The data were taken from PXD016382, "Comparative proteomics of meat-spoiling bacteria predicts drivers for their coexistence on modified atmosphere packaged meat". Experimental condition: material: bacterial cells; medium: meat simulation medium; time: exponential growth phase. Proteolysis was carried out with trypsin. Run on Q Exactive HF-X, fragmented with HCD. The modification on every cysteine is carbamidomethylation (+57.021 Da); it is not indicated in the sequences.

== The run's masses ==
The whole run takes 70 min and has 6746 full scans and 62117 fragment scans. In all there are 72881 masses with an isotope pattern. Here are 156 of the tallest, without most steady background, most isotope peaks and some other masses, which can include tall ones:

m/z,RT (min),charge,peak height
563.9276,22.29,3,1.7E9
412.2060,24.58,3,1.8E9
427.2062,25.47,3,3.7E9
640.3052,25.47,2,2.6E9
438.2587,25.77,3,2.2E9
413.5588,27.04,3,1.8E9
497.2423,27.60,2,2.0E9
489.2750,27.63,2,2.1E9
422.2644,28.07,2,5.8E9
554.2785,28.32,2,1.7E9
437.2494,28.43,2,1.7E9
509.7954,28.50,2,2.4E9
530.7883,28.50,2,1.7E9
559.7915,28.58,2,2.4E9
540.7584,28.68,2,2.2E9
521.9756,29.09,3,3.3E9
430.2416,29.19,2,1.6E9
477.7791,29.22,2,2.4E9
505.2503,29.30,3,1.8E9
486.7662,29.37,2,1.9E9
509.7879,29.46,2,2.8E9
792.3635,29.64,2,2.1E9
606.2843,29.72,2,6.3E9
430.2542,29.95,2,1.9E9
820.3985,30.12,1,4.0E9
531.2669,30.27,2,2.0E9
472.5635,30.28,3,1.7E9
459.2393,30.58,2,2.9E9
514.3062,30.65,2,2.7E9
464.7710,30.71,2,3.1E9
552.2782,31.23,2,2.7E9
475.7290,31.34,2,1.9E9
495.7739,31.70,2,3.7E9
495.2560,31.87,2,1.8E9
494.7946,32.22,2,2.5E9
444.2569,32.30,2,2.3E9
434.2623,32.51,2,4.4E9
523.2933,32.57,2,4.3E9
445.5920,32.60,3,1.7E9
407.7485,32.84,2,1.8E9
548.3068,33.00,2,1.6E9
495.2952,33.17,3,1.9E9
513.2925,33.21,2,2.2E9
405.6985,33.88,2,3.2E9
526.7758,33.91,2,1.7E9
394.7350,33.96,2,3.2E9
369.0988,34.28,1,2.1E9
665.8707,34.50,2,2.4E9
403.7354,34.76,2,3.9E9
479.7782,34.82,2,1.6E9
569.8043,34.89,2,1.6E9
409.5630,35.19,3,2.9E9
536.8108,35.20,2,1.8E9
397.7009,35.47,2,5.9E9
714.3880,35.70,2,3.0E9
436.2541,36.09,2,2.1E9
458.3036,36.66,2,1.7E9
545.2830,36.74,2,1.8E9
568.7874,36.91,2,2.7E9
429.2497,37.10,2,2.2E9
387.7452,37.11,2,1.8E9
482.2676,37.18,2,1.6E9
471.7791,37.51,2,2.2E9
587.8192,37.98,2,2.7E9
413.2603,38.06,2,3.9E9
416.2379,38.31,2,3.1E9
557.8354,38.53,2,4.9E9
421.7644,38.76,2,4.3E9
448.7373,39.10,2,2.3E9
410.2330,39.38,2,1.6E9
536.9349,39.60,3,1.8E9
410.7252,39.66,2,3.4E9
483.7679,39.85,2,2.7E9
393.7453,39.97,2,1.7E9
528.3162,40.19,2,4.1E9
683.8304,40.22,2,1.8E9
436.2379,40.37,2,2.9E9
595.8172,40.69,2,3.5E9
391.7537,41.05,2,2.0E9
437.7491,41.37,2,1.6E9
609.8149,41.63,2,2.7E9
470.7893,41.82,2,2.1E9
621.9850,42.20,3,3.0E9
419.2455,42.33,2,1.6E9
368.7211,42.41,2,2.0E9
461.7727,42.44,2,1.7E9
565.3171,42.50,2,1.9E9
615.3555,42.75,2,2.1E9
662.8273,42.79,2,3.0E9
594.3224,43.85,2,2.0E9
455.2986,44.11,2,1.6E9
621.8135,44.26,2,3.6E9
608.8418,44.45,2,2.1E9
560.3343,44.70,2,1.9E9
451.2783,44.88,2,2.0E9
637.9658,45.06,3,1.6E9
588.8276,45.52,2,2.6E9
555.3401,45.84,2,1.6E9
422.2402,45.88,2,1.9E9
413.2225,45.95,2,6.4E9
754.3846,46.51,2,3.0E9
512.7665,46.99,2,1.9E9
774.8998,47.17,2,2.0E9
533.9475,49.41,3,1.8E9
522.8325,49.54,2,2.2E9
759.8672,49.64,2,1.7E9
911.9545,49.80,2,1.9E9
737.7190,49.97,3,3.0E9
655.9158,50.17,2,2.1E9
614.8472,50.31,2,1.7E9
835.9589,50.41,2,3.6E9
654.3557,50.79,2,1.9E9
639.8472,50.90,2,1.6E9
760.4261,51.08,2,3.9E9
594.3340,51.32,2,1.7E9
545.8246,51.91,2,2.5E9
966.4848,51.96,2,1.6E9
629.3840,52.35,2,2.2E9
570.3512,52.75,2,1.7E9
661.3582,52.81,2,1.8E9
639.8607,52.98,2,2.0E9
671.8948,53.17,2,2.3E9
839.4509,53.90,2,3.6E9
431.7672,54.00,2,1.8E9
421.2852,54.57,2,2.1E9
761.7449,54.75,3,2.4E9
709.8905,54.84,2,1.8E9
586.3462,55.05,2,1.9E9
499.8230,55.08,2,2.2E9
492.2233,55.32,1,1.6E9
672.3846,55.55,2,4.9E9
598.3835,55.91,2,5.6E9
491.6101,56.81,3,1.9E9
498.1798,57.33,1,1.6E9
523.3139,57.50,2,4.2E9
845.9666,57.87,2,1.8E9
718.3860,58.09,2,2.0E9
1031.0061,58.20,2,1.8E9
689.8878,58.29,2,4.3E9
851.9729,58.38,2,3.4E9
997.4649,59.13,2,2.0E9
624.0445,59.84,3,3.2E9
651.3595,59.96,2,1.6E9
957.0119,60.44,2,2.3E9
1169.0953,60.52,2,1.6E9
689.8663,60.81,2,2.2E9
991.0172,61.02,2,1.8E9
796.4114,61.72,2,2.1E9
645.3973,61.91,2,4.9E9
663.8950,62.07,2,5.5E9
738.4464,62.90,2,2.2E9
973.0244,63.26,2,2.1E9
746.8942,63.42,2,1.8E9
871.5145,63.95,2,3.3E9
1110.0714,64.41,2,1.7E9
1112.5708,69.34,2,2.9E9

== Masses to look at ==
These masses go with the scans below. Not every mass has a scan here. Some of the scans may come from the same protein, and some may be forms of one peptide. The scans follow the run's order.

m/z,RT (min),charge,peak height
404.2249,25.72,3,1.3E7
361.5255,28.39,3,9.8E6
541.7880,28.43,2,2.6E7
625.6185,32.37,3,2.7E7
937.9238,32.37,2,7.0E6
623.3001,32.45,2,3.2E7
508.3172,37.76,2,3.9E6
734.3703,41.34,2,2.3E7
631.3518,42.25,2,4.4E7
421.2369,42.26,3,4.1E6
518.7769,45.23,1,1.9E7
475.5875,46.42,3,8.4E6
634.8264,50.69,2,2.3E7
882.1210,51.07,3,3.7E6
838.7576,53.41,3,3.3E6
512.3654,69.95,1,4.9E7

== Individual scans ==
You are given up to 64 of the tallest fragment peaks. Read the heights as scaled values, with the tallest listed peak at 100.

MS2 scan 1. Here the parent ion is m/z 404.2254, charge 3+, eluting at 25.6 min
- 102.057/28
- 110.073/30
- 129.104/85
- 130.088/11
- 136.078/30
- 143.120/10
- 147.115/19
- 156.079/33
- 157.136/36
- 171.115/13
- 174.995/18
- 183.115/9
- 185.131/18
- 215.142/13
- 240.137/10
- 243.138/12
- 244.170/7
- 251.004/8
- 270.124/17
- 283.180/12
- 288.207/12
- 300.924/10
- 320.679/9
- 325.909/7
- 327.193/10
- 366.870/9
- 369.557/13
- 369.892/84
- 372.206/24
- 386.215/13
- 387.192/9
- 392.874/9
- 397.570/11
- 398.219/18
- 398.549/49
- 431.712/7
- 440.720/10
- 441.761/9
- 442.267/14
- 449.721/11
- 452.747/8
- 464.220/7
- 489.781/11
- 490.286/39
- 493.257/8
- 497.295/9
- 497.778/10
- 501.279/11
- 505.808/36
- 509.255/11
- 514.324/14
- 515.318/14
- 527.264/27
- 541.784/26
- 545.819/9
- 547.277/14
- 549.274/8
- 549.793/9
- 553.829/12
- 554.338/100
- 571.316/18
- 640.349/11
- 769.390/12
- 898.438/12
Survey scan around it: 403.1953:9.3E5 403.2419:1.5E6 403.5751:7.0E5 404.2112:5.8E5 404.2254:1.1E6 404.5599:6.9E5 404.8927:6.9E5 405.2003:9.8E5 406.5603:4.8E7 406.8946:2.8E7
Possible peptides:
- KALEEIEKNH	99%
Identified fragments: 102.057 -> imm(E) | 110.073 -> imm(H) | 156.079 -> y1 | 183.115 -> b2-NH3 | 270.124 -> y2 | 320.679 -> y5^2+ | 398.219 -> y3 | 398.549 -> parent-NH3^3+ | 440.720 -> y7-H2O^2+ | 442.267 -> b4 | 449.721 -> y7^2+ | 509.255 -> y4-H2O | 527.264 -> y4 | 541.784 -> y9^2+ | 571.316 -> b5 | 640.349 -> y5 | 769.390 -> y6 | 898.438 -> y7

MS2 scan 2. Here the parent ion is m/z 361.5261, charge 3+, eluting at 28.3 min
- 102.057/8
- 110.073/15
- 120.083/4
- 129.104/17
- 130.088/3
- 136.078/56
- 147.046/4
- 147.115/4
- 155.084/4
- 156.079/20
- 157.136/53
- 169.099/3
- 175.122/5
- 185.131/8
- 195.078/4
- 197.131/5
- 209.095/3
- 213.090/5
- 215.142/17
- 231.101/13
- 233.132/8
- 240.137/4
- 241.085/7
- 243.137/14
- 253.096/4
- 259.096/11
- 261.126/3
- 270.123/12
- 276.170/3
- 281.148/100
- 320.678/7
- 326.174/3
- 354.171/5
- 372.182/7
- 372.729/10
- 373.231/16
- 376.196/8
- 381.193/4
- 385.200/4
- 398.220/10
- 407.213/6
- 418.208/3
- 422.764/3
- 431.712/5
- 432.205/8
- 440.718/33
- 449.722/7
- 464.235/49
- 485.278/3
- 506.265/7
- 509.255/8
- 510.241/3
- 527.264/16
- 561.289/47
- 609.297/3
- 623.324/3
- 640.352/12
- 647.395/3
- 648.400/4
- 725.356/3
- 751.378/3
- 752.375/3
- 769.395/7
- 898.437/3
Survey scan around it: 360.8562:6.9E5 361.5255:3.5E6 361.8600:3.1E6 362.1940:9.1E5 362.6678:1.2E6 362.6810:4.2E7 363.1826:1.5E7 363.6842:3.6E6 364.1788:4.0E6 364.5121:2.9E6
Against scan 1, the neutral mass is about 128.10 Da lighter. Shared peaks include scan 1's y2, y3, y4, y5, y5^2+, y6, y7 and y7^2+.
Possible peptides:
- ALEEIEKNH	99%
Identified fragments: 102.057 -> imm(E) | 110.073 -> imm(H) | 156.079 -> y1 | 157.136 -> a2 | 185.131 -> b2 | 215.142 -> LE-CO internal | 231.101 -> EE-CO internal | 241.085 -> EE-H2O internal | 243.137 -> LE internal | 253.096 -> y2-NH3 | 259.096 -> EE internal | 270.123 -> y2 | 320.678 -> y5^2+ | 354.171 -> LEE-H2O internal | 372.182 -> LEE internal | 376.196 -> y6-H2O^2+ | 381.193 -> y3-NH3 | 385.200 -> y6^2+ | 398.220 -> y3 | 440.718 -> y7-H2O^2+ | 449.722 -> y7^2+ | 485.278 -> IEKN internal | 506.265 -> y8^2+ | 509.255 -> y4-H2O | 510.241 -> y4-NH3 | 527.264 -> y4 | 623.324 -> y5-NH3 | 640.352 -> y5 | 751.378 -> y6-H2O | 769.395 -> y6 | 898.437 -> y7

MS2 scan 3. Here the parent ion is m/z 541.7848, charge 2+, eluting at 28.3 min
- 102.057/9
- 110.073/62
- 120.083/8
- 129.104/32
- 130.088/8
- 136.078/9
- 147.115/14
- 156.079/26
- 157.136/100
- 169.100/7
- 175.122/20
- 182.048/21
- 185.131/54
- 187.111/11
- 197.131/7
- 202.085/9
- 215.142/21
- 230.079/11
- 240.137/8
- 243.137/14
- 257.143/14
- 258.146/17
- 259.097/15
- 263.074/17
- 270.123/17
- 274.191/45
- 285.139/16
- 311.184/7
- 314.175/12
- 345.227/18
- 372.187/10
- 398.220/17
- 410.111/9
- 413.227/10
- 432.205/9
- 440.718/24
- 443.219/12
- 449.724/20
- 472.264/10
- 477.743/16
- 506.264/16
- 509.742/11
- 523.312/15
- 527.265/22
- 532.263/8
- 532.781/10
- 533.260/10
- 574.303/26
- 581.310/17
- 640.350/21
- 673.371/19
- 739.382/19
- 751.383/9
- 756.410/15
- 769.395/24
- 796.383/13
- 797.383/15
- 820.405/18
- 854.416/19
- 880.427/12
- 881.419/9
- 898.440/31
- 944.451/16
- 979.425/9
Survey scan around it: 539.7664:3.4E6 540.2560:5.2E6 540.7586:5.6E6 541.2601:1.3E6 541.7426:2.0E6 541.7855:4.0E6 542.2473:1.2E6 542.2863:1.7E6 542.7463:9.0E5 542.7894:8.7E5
Same neutral mass as scan 2, at another charge and at about the same time. The peaks in common include that scan's y2, y3, y4, y5, y6, y7, y7^2+ and y8^2+.
Possible peptides:
- ALEEIEKNH	99%
Identified fragments: 102.057 -> imm(E) | 110.073 -> imm(H) | 156.079 -> y1 | 157.136 -> a2 | 185.131 -> b2 | 215.142 -> LE-CO internal | 240.137 -> EK-H2O internal | 243.137 -> LE internal | 258.146 -> EK internal | 259.097 -> EE internal | 270.123 -> y2 | 314.175 -> b3 | 398.220 -> y3 | 440.718 -> y7-H2O^2+ | 443.219 -> b4 | 449.724 -> y7^2+ | 506.264 -> y8^2+ | 527.265 -> y4 | 532.781 -> parent-H2O^2+ | 640.350 -> y5 | 751.383 -> y6-H2O | 769.395 -> y6 | 880.427 -> y7-H2O | 881.419 -> y7-NH3 | 898.440 -> y7

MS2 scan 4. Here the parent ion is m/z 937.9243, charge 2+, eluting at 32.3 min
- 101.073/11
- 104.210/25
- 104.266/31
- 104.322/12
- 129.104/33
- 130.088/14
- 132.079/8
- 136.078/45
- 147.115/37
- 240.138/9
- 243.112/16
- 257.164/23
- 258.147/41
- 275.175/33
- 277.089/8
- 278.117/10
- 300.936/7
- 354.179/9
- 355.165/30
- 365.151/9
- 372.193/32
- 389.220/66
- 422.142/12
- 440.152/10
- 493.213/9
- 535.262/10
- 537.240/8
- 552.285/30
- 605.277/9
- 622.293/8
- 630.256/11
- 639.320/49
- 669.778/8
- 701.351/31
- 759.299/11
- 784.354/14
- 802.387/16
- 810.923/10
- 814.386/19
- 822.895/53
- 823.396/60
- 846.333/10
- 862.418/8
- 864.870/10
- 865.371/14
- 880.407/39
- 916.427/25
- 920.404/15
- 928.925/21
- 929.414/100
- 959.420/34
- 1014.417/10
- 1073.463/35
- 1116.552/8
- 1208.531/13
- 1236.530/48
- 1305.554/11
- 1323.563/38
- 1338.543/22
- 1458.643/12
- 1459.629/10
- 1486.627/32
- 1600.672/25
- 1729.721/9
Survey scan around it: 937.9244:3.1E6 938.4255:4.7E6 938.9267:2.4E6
Possible peptides:
- DDQDRESINYSYNQK	99%
Identified fragments: 101.073 -> imm(Q) | 129.104 -> y1-H2O | 130.088 -> y1-NH3 | 136.078 -> imm(Y) | 147.115 -> y1 | 243.112 -> NQ internal | 257.164 -> y2-H2O | 258.147 -> y2-NH3 | 275.175 -> y2 | 278.117 -> NY internal | 365.151 -> NYS internal | 372.193 -> y3-NH3 | 389.220 -> y3 | 493.213 -> SYNQ internal | 535.262 -> y4-NH3 | 537.240 -> b9^2+ | 552.285 -> y4 | 622.293 -> y5-NH3 | 630.256 -> b5 | 639.320 -> y5 | 701.351 -> y11^2+ | 759.299 -> b6 | 802.387 -> y6 | 814.386 -> y13-NH3^2+ | 822.895 -> y13^2+ | 823.396 -> y13^2+ 13C | 846.333 -> b7 | 864.870 -> b14^2+ | 865.371 -> b14^2+ 13C | 880.407 -> y14^2+ | 916.427 -> y7 | 928.925 -> parent-H2O^2+ | 929.414 -> parent-NH3^2+ | 959.420 -> b8 | 1073.463 -> b9 | 1116.552 -> y9 | 1208.531 -> a10 | 1236.530 -> b10 | 1305.554 -> b11-H2O | 1323.563 -> b11 | 1486.627 -> b12 | 1600.672 -> b13

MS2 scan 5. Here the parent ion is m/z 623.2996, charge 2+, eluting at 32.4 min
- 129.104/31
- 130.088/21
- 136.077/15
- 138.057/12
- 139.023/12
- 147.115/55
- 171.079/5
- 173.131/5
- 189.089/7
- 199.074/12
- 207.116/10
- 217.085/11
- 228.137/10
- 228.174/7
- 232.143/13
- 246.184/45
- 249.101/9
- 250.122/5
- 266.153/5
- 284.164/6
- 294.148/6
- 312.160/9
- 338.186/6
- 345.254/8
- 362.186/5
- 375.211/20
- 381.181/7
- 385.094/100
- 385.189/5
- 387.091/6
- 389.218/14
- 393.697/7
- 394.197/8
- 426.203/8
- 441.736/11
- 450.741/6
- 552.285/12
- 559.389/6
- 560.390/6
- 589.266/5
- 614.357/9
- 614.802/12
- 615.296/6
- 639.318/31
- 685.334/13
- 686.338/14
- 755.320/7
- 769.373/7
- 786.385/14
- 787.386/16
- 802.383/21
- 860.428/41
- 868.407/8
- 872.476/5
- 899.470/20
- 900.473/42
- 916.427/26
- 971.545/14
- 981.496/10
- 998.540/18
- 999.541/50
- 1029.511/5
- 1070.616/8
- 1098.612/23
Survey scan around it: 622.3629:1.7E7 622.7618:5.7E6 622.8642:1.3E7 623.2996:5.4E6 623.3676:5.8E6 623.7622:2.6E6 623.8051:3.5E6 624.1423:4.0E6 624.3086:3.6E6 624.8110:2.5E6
Relative to scan 4, this peptide measures about 629.25 Da lighter. The peaks in common include that scan's y1, y3, y4, y5, y6 and y7. Shifted by that mass: that scan's b7 to 217.085 (b2 here).
Possible peptides:
- ESINYSYNQK	99%
Identified fragments: 129.104 -> y1-H2O | 130.088 -> y1-NH3 | 136.077 -> imm(Y) | 147.115 -> y1 | 189.089 -> a2 | 199.074 -> b2-H2O | 217.085 -> b2 | 312.160 -> b3-H2O | 389.218 -> y3 | 426.203 -> b4-H2O | 552.285 -> y4 | 589.266 -> b5-H2O | 639.318 -> y5 | 802.383 -> y6 | 916.427 -> y7 | 1029.511 -> y8

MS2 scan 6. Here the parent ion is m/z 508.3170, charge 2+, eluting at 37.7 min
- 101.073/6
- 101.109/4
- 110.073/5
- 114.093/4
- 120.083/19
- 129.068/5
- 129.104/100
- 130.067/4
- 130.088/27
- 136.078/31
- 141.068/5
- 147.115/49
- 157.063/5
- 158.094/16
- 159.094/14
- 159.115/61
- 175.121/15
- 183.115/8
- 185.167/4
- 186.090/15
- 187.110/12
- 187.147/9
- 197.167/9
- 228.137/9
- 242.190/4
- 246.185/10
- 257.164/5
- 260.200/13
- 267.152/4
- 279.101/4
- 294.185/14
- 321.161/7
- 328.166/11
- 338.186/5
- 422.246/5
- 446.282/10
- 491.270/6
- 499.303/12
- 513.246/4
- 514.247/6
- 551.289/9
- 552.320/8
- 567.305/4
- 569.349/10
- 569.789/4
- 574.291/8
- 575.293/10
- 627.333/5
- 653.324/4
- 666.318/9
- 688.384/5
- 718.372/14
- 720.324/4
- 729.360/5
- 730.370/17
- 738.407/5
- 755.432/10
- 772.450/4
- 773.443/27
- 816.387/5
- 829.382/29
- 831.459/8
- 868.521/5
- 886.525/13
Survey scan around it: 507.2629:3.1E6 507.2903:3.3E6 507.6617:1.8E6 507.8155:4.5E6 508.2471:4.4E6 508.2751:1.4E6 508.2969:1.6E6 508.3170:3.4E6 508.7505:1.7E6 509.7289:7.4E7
Possible peptides:
- KINNVWIK selected as M+1	98%
Identified fragments: 101.109 -> a1 | 129.104 -> y1-H2O | 130.088 -> y1-NH3 | 147.115 -> y1 | 159.094 -> imm(W) | 242.190 -> b2 | 260.200 -> y2 | 328.166 -> NNV internal | 446.282 -> y3 | 499.303 -> parent-NH3^2+ | 514.247 -> NNVW internal | 552.320 -> b5-NH3 | 569.349 -> b5 | 738.407 -> b6-NH3 | 755.432 -> b6 | 773.443 -> y6 | 868.521 -> b7 | 886.525 -> y7

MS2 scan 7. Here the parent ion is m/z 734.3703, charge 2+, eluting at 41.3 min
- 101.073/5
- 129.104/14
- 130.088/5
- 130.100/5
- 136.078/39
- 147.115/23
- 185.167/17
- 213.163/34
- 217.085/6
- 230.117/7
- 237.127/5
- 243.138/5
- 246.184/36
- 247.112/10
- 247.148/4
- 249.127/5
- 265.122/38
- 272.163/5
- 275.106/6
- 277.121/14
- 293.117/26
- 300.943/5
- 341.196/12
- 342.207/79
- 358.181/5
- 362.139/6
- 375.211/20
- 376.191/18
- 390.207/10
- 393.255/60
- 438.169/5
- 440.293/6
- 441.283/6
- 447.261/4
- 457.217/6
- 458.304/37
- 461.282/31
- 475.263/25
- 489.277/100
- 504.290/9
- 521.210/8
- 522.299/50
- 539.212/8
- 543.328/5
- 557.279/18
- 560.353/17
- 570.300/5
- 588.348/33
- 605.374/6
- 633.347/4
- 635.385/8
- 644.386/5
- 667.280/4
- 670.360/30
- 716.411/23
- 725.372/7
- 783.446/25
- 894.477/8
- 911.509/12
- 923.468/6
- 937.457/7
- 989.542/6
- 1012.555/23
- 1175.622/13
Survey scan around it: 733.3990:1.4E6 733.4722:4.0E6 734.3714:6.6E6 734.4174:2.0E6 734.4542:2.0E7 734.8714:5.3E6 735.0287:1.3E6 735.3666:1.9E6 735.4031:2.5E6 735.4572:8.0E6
Possible peptides:
- EYYTQIITDGHK	99%
Identified fragments: 101.073 -> imm(Q) | 129.104 -> y1-H2O | 130.088 -> y1-NH3 | 136.078 -> imm(Y) | 147.115 -> y1 | 265.122 -> a2 | 275.106 -> b2-H2O | 293.117 -> b2 | 341.196 -> y3 | 438.169 -> b3-H2O | 557.279 -> y5 | 667.280 -> b5-H2O | 670.360 -> y6 | 783.446 -> y7 | 894.477 -> y8-NH3 | 911.509 -> y8 | 1012.555 -> y9 | 1175.622 -> y10

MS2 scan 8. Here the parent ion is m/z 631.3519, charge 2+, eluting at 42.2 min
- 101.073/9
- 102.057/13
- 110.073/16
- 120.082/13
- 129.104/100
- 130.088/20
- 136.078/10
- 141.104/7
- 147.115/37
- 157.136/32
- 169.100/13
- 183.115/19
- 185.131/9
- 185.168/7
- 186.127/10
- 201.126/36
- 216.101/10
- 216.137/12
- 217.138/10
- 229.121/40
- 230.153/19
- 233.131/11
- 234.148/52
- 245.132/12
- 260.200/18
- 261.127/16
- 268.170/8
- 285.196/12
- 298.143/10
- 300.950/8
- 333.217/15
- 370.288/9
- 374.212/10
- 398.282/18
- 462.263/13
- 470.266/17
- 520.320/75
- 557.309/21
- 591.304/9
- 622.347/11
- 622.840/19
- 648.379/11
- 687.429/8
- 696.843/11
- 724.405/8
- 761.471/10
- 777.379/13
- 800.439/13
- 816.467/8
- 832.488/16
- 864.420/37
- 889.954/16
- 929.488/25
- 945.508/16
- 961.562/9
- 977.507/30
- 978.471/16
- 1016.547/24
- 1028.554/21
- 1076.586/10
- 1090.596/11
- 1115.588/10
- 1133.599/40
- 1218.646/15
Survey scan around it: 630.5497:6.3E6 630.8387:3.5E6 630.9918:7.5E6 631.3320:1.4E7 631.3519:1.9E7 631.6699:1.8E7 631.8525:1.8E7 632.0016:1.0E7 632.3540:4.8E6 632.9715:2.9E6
Possible peptides:
- KGVLSWEEVSK	99%
Identified fragments: 102.057 -> imm(E) | 129.104 -> y1-H2O | 130.088 -> y1-NH3 | 147.115 -> y1 | 169.100 -> b2-NH3 | 186.127 -> b2 | 216.137 -> y2-H2O | 234.148 -> y2 | 268.170 -> b3-NH3 | 285.196 -> b3 | 333.217 -> y3 | 370.288 -> a4 | 398.282 -> b4 | 462.263 -> y4 | 591.304 -> y5 | 622.347 -> parent-H2O^2+ | 622.840 -> parent-NH3^2+ | 800.439 -> b7 | 864.420 -> y7 | 929.488 -> b8 | 977.507 -> y8 | 1028.554 -> b9 | 1076.586 -> y9 | 1115.588 -> b10 | 1133.599 -> y10
Another precursor seems to contribute: IDSETKQEEAIQPYLK/3 at m/z 631.33, with 229.121 -> b2 | 260.200 -> y2 | 520.320 -> y4 | 648.379 -> y5 | 761.471 -> y6 | 1090.596 -> y9 | 1218.646 -> y10

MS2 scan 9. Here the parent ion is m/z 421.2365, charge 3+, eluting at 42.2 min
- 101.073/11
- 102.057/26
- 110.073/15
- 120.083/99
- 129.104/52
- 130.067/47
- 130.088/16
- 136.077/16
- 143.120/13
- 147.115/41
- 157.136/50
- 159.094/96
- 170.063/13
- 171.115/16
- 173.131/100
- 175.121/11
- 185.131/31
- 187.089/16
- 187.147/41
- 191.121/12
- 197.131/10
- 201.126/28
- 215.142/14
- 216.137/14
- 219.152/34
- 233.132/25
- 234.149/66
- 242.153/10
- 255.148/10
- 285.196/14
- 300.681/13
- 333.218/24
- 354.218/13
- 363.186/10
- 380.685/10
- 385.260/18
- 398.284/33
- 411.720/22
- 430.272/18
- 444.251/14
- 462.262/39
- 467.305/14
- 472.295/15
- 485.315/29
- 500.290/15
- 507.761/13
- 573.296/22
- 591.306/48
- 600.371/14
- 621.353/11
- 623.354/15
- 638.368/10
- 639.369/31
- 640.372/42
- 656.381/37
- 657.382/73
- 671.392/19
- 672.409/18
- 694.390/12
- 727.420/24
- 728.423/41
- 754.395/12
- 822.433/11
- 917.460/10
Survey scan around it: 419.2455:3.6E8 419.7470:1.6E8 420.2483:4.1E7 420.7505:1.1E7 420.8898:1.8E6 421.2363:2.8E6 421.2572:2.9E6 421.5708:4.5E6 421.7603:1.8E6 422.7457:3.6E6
The same neutral mass as scan 8, at another charge and at about the same time. Shared peaks include scan 8's b3, b4, y1, y2, y3, y4 and y5.
Possible peptides:
- KGVLSWEEVSK	99%
Identified fragments: 102.057 -> imm(E) | 129.104 -> y1-H2O | 130.088 -> y1-NH3 | 147.115 -> y1 | 159.094 -> imm(W) | 216.137 -> y2-H2O | 234.149 -> y2 | 285.196 -> b3 | 333.218 -> y3 | 380.685 -> y6-NH3^2+ | 398.284 -> b4 | 444.251 -> y4-H2O | 462.262 -> y4 | 467.305 -> b5-H2O | 485.315 -> b5 | 573.296 -> y5-H2O | 591.306 -> y5 | 671.392 -> b6
Another precursor seems to contribute: IAGVDIPR/2 at m/z 420.76, with 175.121 -> y1 | 185.131 -> b2 | 242.153 -> b3 | 385.260 -> y3 | 500.290 -> y4 | 656.381 -> y6 | 727.420 -> y7

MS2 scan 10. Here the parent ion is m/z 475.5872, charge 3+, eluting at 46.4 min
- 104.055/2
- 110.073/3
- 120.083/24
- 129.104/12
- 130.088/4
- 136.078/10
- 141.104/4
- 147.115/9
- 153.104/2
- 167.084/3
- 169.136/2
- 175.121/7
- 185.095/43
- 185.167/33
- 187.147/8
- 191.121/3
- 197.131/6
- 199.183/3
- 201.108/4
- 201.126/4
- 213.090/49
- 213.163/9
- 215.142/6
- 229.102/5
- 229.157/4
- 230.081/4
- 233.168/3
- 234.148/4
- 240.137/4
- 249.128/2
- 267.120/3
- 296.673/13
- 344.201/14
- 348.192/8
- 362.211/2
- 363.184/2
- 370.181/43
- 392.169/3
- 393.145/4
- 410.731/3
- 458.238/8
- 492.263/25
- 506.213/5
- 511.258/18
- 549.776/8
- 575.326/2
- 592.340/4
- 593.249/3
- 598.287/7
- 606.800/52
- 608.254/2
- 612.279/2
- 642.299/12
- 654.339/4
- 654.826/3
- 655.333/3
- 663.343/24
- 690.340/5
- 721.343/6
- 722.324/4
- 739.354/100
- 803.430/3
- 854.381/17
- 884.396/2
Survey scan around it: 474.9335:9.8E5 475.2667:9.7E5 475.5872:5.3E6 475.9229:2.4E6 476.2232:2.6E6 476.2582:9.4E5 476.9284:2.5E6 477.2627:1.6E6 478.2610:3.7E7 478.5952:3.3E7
Possible peptides:
- VLNDYLDFNRR	99%
Identified fragments: 120.083 -> imm(F) | 136.078 -> imm(Y) | 175.121 -> y1 | 185.167 -> a2 | 213.163 -> b2 | 296.673 -> y4^2+ | 393.145 -> NDY internal | 410.731 -> y6^2+ | 492.263 -> y7^2+ | 549.776 -> y8^2+ | 592.340 -> y4 | 598.287 -> y9-NH3^2+ | 606.800 -> y9^2+ | 654.339 -> y10-H2O^2+ | 654.826 -> y10-NH3^2+ | 655.333 -> y10-NH3^2+ 13C | 663.343 -> y10^2+ | 690.340 -> y5-NH3 | 803.430 -> y6-NH3

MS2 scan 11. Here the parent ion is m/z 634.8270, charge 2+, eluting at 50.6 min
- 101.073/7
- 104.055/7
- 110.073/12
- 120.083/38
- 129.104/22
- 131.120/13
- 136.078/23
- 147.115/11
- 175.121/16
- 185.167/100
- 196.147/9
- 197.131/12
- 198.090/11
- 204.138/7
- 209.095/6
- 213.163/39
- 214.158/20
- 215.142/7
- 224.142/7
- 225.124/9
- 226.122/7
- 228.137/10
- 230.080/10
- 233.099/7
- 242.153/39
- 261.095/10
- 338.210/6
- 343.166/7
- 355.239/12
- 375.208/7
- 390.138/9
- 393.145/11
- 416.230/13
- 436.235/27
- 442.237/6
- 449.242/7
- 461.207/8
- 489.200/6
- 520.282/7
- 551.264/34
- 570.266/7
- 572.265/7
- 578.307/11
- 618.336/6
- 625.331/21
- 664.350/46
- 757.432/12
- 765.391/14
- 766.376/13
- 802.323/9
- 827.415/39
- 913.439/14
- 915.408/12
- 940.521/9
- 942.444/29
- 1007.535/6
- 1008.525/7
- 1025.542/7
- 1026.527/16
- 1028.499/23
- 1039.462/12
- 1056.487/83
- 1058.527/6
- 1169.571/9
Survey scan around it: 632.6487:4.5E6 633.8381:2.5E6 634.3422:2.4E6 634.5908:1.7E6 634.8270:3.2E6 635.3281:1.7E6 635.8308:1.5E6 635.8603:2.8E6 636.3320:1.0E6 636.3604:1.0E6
Against scan 10, this peptide measures about 156.10 Da lighter. Shared peaks include that scan's b2 and y1. Shifted by that mass: that scan's y4 to 436.235 (y3 here).
Possible peptides:
- VLNDYLDFNR	99%
Identified fragments: 120.083 -> imm(F) | 136.078 -> imm(Y) | 175.121 -> y1 | 185.167 -> a2 | 213.163 -> b2 | 228.137 -> LN internal | 230.080 -> ND internal | 343.166 -> LND internal | 393.145 -> NDY internal | 436.235 -> y3 | 442.237 -> b4 | 551.264 -> y4 | 664.350 -> y5 | 827.415 -> y6 | 942.444 -> y7 | 1039.462 -> y8-NH3 | 1056.487 -> y8 | 1169.571 -> y9

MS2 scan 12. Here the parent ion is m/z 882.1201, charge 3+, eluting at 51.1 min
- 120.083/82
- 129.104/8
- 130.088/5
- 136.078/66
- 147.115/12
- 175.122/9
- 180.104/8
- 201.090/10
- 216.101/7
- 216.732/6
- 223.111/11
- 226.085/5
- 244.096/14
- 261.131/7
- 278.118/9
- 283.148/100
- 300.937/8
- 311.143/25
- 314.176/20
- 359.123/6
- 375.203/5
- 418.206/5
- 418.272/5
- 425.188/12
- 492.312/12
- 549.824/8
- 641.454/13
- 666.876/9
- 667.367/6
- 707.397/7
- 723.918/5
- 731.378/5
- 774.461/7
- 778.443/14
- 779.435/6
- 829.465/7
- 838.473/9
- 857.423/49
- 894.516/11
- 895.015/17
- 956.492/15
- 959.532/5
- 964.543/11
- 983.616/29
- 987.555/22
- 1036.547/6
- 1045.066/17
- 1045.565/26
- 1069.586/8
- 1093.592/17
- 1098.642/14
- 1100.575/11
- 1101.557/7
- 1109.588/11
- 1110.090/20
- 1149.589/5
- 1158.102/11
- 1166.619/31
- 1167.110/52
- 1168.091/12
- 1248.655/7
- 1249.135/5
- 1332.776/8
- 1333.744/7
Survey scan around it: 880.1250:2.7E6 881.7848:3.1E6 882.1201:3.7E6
Possible peptides:
- FYNEDGELQTLSFN[Deamidated]GGLDRPLKK selected as M+2	70%
Identified fragments: 120.083 -> imm(F) | 129.104 -> y1-H2O | 130.088 -> y1-NH3 | 136.078 -> imm(Y) | 147.115 -> y1 | 216.101 -> NE-CO internal | 226.085 -> NE-H2O internal | 244.096 -> NE internal | 278.118 -> YN internal | 283.148 -> a2 | 311.143 -> b2 | 359.123 -> NED internal | 425.188 -> b3 | 492.312 -> y9^2+ | 549.824 -> y10^2+ | 641.454 -> y5 | 666.876 -> y12^2+ | 829.465 -> y15-NH3^2+ | 894.516 -> y16^2+ | 895.015 -> y16^2+ 13C | 983.616 -> y9 | 987.555 -> y18^2+ | 1036.547 -> y19-NH3^2+ | 1045.066 -> y19^2+ | 1045.565 -> y19^2+ 13C | 1098.642 -> y10 | 1100.575 -> y20-H2O^2+ | 1109.588 -> y20^2+ | 1110.090 -> y20^2+ 13C | 1158.102 -> y21-NH3^2+ | 1166.619 -> y21^2+

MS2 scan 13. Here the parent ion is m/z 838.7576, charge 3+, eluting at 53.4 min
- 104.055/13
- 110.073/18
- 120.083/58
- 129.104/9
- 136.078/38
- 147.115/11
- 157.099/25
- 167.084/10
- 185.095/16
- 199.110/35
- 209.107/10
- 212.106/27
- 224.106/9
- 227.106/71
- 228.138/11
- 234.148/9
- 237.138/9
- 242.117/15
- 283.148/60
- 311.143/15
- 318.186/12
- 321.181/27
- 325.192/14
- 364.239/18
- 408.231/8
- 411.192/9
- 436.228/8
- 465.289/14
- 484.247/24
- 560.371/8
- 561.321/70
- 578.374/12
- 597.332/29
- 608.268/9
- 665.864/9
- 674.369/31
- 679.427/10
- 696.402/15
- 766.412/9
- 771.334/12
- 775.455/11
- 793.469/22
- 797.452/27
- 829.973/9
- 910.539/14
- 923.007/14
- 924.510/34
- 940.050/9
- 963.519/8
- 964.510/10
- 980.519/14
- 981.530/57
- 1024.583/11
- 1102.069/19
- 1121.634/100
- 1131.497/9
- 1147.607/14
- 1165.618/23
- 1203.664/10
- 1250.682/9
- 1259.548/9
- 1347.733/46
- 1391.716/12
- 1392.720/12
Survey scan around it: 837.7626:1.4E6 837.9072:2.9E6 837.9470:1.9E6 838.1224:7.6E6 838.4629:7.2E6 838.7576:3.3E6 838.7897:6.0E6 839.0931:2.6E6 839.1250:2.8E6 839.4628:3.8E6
Possible peptides:
- FYNEDGELQTLSFNGGLDRPLK selected as M+1	80%
Identified fragments: 120.083 -> imm(F) | 129.104 -> y1-H2O | 136.078 -> imm(Y) | 147.115 -> y1 | 283.148 -> a2 | 311.143 -> b2 | 829.973 -> y15^2+ | 923.007 -> y17^2+ | 980.519 -> y18^2+ | 1102.069 -> y20^2+ | 1203.664 -> y11

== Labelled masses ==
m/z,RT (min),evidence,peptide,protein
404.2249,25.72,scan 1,KALEEIEKNH,DUF1093 domain-containing protein (A0A2R7ZZC0)
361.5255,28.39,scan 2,ALEEIEKNH,DUF1093 domain-containing protein (A0A2R7ZZC0)
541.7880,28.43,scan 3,ALEEIEKNH,DUF1093 domain-containing protein (A0A2R7ZZC0)
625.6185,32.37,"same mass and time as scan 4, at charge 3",DDQDRESINYSYNQK,DUF1093 domain-containing protein (A0A2R7ZZC0)
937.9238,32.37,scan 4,DDQDRESINYSYNQK,DUF1093 domain-containing protein (A0A2R7ZZC0)
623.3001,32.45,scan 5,ESINYSYNQK,DUF1093 domain-containing protein (A0A2R7ZZC0)
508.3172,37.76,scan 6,KINNVWIK selected as M+1,QueT transporter family protein (A0A2R7ZVM2)
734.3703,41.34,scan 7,EYYTQIITDGHK,DUF1093 domain-containing protein (A0A2R7ZZC0)
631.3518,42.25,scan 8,KGVLSWEEVSK,DUF1093 domain-containing protein (A0A2R7ZZC0)
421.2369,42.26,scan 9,KGVLSWEEVSK,DUF1093 domain-containing protein (A0A2R7ZZC0)
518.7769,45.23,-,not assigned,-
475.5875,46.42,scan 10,VLNDYLDFNRR,QueT transporter family protein (A0A2R7ZVM2)
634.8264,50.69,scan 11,VLNDYLDFNR,QueT transporter family protein (A0A2R7ZVM2)
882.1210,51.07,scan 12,FYNEDGELQTLSFN[Deamidated]GGLDRPLKK selected as M+2 (uncertain),"DUF1093 domain-containing protein (A0A2R7ZZC0), if the peptide is right"
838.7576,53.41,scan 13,FYNEDGELQTLSFNGGLDRPLK selected as M+1 (uncertain),"DUF1093 domain-containing protein (A0A2R7ZZC0), if the peptide is right"
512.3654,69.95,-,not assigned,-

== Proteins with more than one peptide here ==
- Scans 1, 2, 3, 4, 5, 7, 8 and 9: 6 peptides of DUF1093 domain-containing protein (CKN69_01785, A0A2R7ZZC0). These scans cover residues 28-39, 44-58, 93-103 and 109-118 of its 118 residues. Scans 12 and 13 may belong here too.
- Scans 6, 10 and 11: 3 peptides of QueT transporter family protein (CKN69_09025, A0A2R7ZVM2). These scans cover residues 92-99 and 150-160 of its 163 residues.